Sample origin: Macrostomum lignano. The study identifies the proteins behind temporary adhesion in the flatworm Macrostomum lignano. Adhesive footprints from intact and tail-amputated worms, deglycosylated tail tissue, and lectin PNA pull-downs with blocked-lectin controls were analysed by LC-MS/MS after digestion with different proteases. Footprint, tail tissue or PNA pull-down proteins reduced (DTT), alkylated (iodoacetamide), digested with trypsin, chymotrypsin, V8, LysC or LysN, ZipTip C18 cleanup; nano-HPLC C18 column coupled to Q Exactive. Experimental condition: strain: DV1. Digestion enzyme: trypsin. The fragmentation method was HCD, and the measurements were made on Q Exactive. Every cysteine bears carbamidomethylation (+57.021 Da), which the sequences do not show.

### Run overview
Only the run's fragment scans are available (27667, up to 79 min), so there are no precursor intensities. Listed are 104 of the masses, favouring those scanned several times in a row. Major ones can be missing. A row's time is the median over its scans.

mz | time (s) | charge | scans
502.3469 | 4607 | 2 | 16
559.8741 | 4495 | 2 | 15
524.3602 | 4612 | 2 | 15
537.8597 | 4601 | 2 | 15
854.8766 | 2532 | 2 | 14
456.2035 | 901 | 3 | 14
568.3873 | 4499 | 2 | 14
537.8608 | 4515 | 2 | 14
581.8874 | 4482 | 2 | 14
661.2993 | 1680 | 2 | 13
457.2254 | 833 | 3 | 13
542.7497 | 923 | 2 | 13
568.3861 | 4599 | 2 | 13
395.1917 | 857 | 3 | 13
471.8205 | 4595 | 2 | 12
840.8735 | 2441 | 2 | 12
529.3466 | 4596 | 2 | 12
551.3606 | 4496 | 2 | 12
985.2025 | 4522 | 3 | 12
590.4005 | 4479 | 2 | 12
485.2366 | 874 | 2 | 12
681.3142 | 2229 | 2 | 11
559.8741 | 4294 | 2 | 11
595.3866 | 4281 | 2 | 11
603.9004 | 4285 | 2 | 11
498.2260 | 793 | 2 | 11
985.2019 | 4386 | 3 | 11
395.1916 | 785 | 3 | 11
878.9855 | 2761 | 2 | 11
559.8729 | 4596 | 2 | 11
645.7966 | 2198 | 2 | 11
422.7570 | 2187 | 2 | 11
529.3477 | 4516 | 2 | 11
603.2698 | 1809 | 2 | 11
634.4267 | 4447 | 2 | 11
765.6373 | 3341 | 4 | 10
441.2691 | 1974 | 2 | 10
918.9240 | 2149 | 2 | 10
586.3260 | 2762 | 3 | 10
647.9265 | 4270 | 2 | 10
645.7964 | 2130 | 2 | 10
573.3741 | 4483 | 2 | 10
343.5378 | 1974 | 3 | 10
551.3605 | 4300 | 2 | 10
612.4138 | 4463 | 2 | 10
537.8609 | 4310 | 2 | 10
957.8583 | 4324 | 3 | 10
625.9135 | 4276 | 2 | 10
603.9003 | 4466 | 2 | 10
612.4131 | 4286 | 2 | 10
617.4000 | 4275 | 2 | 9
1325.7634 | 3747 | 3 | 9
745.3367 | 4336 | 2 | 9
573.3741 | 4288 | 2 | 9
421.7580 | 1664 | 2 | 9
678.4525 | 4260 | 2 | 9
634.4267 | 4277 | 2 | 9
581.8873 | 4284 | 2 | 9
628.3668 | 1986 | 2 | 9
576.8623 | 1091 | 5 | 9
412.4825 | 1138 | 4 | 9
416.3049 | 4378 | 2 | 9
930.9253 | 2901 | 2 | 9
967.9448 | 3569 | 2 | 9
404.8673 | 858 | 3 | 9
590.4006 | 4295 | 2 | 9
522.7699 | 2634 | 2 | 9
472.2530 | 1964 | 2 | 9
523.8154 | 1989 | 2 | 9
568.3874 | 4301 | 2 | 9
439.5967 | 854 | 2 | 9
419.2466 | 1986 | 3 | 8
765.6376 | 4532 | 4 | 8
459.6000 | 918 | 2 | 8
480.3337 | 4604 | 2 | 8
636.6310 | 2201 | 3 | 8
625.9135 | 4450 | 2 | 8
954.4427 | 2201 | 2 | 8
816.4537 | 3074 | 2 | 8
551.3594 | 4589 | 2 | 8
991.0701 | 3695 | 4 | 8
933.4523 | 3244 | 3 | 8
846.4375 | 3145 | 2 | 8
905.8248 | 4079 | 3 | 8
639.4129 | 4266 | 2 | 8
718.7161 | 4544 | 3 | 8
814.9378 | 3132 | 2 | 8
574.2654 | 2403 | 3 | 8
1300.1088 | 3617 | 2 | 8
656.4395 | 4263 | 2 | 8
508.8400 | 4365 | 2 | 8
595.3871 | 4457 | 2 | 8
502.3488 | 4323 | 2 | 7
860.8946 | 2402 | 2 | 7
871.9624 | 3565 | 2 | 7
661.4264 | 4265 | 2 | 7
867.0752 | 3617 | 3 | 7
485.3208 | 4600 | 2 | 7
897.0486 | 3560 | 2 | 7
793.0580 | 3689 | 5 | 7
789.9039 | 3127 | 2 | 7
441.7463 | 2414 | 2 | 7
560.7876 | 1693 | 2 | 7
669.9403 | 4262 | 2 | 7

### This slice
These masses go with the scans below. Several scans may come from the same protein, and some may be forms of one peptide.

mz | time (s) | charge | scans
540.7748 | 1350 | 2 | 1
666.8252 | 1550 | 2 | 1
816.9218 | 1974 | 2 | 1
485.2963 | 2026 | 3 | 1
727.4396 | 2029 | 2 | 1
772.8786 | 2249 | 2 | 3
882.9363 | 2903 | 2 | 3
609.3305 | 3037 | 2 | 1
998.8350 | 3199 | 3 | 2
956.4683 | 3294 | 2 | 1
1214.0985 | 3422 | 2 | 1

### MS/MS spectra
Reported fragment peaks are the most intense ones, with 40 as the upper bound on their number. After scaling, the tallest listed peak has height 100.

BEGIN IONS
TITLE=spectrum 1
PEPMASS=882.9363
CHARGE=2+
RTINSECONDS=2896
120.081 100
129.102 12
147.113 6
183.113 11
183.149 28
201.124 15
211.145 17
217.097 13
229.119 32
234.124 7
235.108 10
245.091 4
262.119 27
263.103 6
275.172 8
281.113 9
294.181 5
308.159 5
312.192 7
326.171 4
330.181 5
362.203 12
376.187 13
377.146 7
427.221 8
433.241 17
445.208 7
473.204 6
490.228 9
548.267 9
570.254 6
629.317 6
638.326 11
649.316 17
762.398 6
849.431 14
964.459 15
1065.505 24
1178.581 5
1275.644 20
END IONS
Proposed sequence: LDFNPLTDSLTDASGAK (prob. 99%)
Fragment assignments: 120.081 (Imm-F); 129.102 (y1-H2O); 147.113 (y1); 183.149 (int(PL-CO)); 201.124 (a2); 211.145 (int(PL)); 229.119 (b2); 234.124 (int(FN-CO)); 235.108 (int(DF-CO)); 262.119 (int(FN)); 263.103 (int(DF)); 275.172 (y3); 294.181 (int(PLT-H2O)); 312.192 (int(PLT)); 362.203 (y4); 376.187 (b3); 377.146 (int(DFN)); 427.221 (int(PLTD)); 433.241 (y5); 473.204 (b4-NH3); 490.228 (b4); 548.267 (y6); 570.254 (b5-NH3); 629.317 (y13-H2O++); 638.326 (y13++); 649.316 (y7); 762.398 (y8); 849.431 (y9); 964.459 (y10); 1065.505 (y11); 1178.581 (y12); 1275.644 (y13)

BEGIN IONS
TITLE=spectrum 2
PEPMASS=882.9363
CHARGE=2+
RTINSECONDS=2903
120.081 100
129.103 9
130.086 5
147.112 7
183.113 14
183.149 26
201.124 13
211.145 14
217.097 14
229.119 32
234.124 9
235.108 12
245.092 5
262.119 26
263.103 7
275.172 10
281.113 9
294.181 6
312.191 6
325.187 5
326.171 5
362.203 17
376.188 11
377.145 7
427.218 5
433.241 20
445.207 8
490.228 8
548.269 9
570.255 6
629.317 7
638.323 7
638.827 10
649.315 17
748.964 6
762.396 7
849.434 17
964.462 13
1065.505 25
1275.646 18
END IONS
Same precursor as scan 1 and at about the same time. Shared peaks include scan 1's y6, y7, y8, y9, y10, y11, y13 and y13++.
Proposed sequence: LDFNPLTDSLTDASGAK (prob. 99%)
Fragment assignments: 120.081 (Imm-F); 129.103 (y1-H2O); 130.086 (y1-NH3); 147.112 (y1); 183.149 (int(PL-CO)); 201.124 (a2); 211.145 (int(PL)); 229.119 (b2); 234.124 (int(FN-CO)); 235.108 (int(DF-CO)); 262.119 (int(FN)); 263.103 (int(DF)); 275.172 (y3); 294.181 (int(PLT-H2O)); 312.191 (int(PLT)); 325.187 (int(NPL)); 362.203 (y4); 376.188 (b3); 377.145 (int(DFN)); 427.218 (int(PLTD)); 433.241 (y5); 490.228 (b4); 548.269 (y6); 570.255 (b5-NH3); 629.317 (y13-H2O++); 638.323 (y13++); 638.827 (y13++ 13C); 649.315 (y7); 762.396 (y8); 849.434 (y9); 964.462 (y10); 1065.505 (y11); 1275.646 (y13)

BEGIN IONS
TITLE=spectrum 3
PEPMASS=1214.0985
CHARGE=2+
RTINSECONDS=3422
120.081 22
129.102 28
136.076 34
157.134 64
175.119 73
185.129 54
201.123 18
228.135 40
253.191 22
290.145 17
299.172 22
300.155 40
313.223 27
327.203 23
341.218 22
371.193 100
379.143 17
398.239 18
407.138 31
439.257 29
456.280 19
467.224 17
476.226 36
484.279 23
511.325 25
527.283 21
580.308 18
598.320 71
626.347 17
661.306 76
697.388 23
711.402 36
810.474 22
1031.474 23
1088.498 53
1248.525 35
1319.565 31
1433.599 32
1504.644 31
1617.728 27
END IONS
Proposed sequence: ALADIGGIVLANACGPCIGQWDR (prob. 99%)
Fragment assignments: 157.134 (a2); 175.119 (y1); 185.129 (b2); 228.135 (int(IGG)); 290.145 (y2); 299.172 (int(LAN)); 300.155 (int(LAD)); 327.203 (int(GGIV)); 341.218 (int(IGGI)); 371.193 (b4); 398.239 (int(VLAN)); 456.280 (a5); 476.226 (y3); 484.279 (b5); 580.308 (b7-H2O); 598.320 (b7); 661.306 (y5); 711.402 (b8); 810.474 (b9); 1031.474 (y8); 1088.498 (y9); 1248.525 (y10); 1319.565 (y11); 1433.599 (y12); 1504.644 (y13); 1617.728 (y14)

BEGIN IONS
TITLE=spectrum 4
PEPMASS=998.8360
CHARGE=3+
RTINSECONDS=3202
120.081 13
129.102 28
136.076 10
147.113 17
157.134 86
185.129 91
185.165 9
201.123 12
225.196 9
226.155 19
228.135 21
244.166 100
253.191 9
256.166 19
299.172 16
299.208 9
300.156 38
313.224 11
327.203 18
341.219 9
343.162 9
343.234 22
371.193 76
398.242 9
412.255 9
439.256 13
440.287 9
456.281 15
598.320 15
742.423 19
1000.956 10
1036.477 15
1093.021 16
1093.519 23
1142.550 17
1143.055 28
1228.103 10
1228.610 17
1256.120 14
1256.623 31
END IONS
Relative to scan 3, this peptide measures about 567.30 Da heavier. Shared peaks include scan 3's b2, b4 and b7. Shifted by that mass: that scan's y1 to 742.423 (y6 here), y5 to 1228.610 (y10 here).
Proposed sequence: ALADIGGIVLANACGPCIGQWDRQDVPK (prob. 99%)
Fragment assignments: 129.102 (y1-H2O); 147.113 (y1); 157.134 (a2); 185.129 (b2); 226.155 (y2-H2O); 228.135 (int(IGG)); 244.166 (y2); 256.166 (b3); 299.172 (int(LAN)); 300.156 (int(LAD)); 327.203 (int(GGIV)); 341.219 (int(IGGI)); 343.162 (int(QDV)); 343.234 (y3); 371.193 (b4); 398.242 (int(VLAN)); 598.320 (b7); 742.423 (y6); 1000.956 (y17++); 1036.477 (y18++); 1093.021 (y19++); 1093.519 (y19++ 13C); 1142.550 (y20++); 1143.055 (y20++ 13C); 1228.610 (y10); 1256.120 (y23++); 1256.623 (y23++ 13C)

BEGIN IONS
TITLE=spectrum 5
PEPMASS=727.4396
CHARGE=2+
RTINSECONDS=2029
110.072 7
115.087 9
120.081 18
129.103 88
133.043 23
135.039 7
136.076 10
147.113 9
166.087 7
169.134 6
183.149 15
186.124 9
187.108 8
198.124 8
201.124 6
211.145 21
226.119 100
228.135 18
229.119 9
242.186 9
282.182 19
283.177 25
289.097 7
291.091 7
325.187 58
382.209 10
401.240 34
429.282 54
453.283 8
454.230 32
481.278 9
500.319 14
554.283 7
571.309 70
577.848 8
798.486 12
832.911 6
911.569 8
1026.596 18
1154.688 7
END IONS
Proposed sequence: VSLKDLGQLAPGKK (prob. 99%)
Fragment assignments: 129.103 (y1-H2O); 147.113 (y1); 187.108 (b2); 282.182 (b3-H2O); 429.282 (y4); 500.319 (y5); 577.848 (y11++); 798.486 (y8); 911.569 (y9); 1026.596 (y10); 1154.688 (y11)

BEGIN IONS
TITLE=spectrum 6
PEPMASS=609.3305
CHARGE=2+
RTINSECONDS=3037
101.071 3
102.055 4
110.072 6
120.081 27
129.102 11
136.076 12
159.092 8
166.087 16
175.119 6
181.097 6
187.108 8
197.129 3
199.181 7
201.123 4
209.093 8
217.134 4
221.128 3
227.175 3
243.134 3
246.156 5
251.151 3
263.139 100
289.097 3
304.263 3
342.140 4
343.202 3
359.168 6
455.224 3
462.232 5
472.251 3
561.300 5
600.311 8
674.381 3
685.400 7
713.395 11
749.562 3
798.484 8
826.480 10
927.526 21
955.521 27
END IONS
Proposed sequence: SDRLQLLEPF (prob. 99%)
Fragment assignments: 101.071 (Imm-Q); 102.055 (Imm-E); 120.081 (Imm-F); 166.087 (y1); 199.181 (int(LL-CO)); 227.175 (int(LL)); 243.134 (int(LE)); 263.139 (y2); 342.140 (b3-NH3); 359.168 (b3); 455.224 (b4-NH3); 472.251 (b4); 600.311 (b5); 685.400 (a6); 713.395 (b6); 798.484 (a7); 826.480 (b7); 927.526 (a8); 955.521 (b8)

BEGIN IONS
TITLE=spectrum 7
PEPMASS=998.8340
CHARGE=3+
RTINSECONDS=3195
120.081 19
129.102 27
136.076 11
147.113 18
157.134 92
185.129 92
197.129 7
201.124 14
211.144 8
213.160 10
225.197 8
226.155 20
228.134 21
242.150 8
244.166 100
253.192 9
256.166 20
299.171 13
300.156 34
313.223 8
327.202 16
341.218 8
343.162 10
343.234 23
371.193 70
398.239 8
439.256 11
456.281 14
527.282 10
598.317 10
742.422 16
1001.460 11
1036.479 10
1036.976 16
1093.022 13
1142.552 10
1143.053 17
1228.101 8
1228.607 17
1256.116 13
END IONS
The same precursor as scan 4 and at about the same time. Shared peaks include that scan's y2, y3, y6, y10, y18++, y19++, y20++ and y23++.
Proposed sequence: ALADIGGIVLANACGPCIGQWDRQDVPK (prob. 90%)
Fragment assignments: 129.102 (y1-H2O); 147.113 (y1); 157.134 (a2); 185.129 (b2); 197.129 (int(VP)); 213.160 (int(IV)); 226.155 (y2-H2O); 228.134 (int(IGG)); 244.166 (y2); 256.166 (b3); 299.171 (int(LAN)); 300.156 (int(LAD)); 327.202 (int(GGIV)); 341.218 (int(IGGI)); 343.162 (int(QDV)); 343.234 (y3); 371.193 (b4); 398.239 (int(VLAN)); 598.317 (b7); 742.422 (y6); 1036.479 (y18++); 1036.976 (y18++ 13C); 1093.022 (y19++); 1142.552 (y20++); 1143.053 (y20++ 13C); 1228.607 (y10); 1256.116 (y23++)

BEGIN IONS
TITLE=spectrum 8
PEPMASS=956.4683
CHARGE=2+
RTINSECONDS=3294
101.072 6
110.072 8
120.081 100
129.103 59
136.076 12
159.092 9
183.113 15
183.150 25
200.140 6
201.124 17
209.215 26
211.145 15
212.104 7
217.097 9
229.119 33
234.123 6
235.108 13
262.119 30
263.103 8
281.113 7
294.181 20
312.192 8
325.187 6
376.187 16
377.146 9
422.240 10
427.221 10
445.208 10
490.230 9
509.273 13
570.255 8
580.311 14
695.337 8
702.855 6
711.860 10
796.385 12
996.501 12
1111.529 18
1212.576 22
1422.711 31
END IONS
Compared with scan 1, this peptide measures about 147.06 Da heavier. The peaks in common include that scan's b2, b3 and b4. Shifted by that mass: that scan's y1 to 294.181 (y2 here), y3 to 422.240 (y4 here), y4 to 509.273 (y5 here), y5 to 580.311 (y6 here), y6 to 695.337 (y7 here).
Proposed sequence: LDFNPLTDSLTDASGAKF (prob. 99%)
Fragment assignments: 120.081 (Imm-F); 183.150 (int(PL-CO)); 200.140 (int(AK)); 201.124 (a2); 211.145 (int(PL)); 212.104 (int(NP)); 229.119 (b2); 234.123 (int(FN-CO)); 235.108 (int(DF-CO)); 262.119 (int(FN)); 263.103 (int(DF)); 294.181 (y2); 312.192 (int(PLT)); 325.187 (int(NPL)); 376.187 (b3); 377.146 (int(DFN)); 422.240 (y4); 427.221 (int(PLTD)); 490.230 (b4); 509.273 (y5); 570.255 (b5-NH3); 580.311 (y6); 695.337 (y7); 702.855 (y14-H2O++); 711.860 (y14++); 796.385 (y8); 996.501 (y10); 1111.529 (y11); 1212.576 (y12); 1422.711 (y14)

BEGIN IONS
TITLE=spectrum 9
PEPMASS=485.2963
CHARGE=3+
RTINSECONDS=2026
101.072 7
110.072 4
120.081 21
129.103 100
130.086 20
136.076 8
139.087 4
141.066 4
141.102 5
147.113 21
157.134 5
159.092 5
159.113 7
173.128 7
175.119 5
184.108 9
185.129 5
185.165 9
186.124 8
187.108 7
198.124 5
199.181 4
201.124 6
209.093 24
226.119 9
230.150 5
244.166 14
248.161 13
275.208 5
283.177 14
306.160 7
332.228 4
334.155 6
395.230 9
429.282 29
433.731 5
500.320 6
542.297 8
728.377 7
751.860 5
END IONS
Same neutral mass as scan 5, in a different charge state and at about the same time. Shared peaks include that scan's b2, y1, y4 and y5.
Proposed sequence: VSLKDLGQLAPGKK (prob. 90%)
Fragment assignments: 101.072 (Imm-Q); 129.103 (y1-H2O); 130.086 (y1-NH3); 147.113 (y1); 159.113 (a2); 187.108 (b2); 226.119 (int(APG)); 275.208 (y2); 283.177 (int(PGK)); 332.228 (y3); 429.282 (y4); 500.320 (y5)

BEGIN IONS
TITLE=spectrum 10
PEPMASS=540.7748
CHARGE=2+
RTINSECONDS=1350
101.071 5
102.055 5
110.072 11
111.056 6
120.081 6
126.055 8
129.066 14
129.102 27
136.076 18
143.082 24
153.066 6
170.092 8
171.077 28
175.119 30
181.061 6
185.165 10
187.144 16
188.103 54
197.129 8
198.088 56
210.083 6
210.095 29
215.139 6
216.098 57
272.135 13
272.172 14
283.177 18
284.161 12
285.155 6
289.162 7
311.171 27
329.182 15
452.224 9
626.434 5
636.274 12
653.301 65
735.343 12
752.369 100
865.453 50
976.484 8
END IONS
Proposed sequence: NTIVNSYNR (prob. 99%)
Fragment assignments: 136.076 (Imm-Y); 175.119 (y1); 187.144 (int(TI-CO)); 188.103 (a2); 197.129 (int(TI-H2O)); 198.088 (b2-H2O); 215.139 (int(TI)); 216.098 (b2); 272.135 (y2-NH3); 289.162 (y2); 311.171 (b3-H2O); 329.182 (b3); 452.224 (y3); 636.274 (y5-NH3); 653.301 (y5); 735.343 (y6-NH3); 752.369 (y6); 865.453 (y7)

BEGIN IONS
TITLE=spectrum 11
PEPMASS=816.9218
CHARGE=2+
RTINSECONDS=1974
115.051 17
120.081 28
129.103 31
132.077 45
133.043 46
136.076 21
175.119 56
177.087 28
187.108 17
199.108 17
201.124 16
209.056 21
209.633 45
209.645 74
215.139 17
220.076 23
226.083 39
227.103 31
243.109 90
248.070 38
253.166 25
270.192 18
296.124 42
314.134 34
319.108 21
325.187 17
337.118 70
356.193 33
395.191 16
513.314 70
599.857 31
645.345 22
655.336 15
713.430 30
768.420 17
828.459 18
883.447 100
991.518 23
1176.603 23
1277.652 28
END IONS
Proposed sequence: NQLTGQYDTVPAVAR (prob. 99%)
Fragment assignments: 136.076 (Imm-Y); 175.119 (y1); 226.083 (b2-NH3); 243.109 (b2); 356.193 (b3); 513.314 (y5); 713.430 (y7); 828.459 (y8); 991.518 (y9); 1176.603 (y11); 1277.652 (y12)

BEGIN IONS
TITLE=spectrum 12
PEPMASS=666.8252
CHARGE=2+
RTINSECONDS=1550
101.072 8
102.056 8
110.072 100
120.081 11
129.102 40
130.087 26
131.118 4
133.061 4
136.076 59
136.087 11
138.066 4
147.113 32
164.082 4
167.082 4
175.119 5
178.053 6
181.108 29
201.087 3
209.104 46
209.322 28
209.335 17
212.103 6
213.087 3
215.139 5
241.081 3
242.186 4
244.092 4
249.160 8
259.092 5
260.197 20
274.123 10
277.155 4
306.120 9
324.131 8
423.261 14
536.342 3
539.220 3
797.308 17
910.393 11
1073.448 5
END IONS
Proposed sequence: HADGGTEEIYLK (prob. 99%)
Fragment assignments: 102.056 (Imm-E); 110.072 (Imm-H); 129.102 (y1-H2O); 130.087 (y1-NH3); 136.076 (Imm-Y); 147.113 (y1); 181.108 (a2); 209.104 (b2); 241.081 (int(EE-H2O)); 242.186 (y2-H2O); 244.092 (int(ADG)); 249.160 (int(IY-CO)); 259.092 (int(EE)); 260.197 (y2); 277.155 (int(IY)); 306.120 (b3-H2O); 324.131 (b3); 423.261 (y3); 536.342 (y4); 539.220 (b6); 797.308 (b8); 910.393 (b9); 1073.448 (b10)

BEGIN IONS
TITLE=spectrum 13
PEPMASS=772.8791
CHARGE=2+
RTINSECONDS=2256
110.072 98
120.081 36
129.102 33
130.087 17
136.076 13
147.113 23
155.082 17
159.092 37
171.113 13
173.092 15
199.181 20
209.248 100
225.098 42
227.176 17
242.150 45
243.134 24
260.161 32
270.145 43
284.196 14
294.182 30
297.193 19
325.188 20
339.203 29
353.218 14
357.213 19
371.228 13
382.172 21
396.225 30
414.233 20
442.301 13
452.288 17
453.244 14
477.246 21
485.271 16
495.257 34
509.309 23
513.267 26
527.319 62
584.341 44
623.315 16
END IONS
Proposed sequence: HSLNENQIEWFK (prob. 90%)
Fragment assignments: 110.072 (Imm-H); 120.081 (Imm-F); 129.102 (y1-H2O); 130.087 (y1-NH3); 147.113 (y1); 159.092 (Imm-W); 225.098 (b2); 294.182 (y2)

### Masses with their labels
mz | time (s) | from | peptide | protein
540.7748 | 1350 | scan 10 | NTIVNSYNR | Aconitate hydratase, mitochondrial (A0A1I8GD75)
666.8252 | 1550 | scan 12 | HADGGTEEIYLK | Aconitate hydratase, mitochondrial (A0A1I8GD75)
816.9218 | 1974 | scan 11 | NQLTGQYDTVPAVAR | Aconitate hydratase, mitochondrial (A0A1I8GD75)
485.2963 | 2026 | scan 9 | VSLKDLGQLAPGKK | Aconitate hydratase, mitochondrial (A0A1I8GD75)
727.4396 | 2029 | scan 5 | VSLKDLGQLAPGKK | Aconitate hydratase, mitochondrial (A0A1I8GD75)
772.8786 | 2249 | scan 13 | HSLNENQIEWFK | Aconitate hydratase, mitochondrial (A0A1I8GD75)
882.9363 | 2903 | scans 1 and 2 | LDFNPLTDSLTDASGAK | Aconitate hydratase, mitochondrial (A0A1I8GD75)
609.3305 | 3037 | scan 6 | SDRLQLLEPF | Aconitate hydratase, mitochondrial (A0A1I8GD75)
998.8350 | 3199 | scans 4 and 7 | ALADIGGIVLANACGPCIGQWDRQDVPK | Aconitate hydratase, mitochondrial (A0A1I8GD75)
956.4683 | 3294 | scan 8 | LDFNPLTDSLTDASGAKF | Aconitate hydratase, mitochondrial (A0A1I8GD75)
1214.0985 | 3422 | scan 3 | ALADIGGIVLANACGPCIGQWDR | Aconitate hydratase, mitochondrial (A0A1I8GD75)

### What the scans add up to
- Scans 1, 2, 3, 4, 5, 6, 7, 8, 9, 10, 11, 12 and 13: 10 peptides of Aconitate hydratase, mitochondrial (A0A1I8GD75). These scans cover residues 453-480, 484-492, 523-540, 580-589, 652-666, 742-755 and 762-785 of its 800 residues.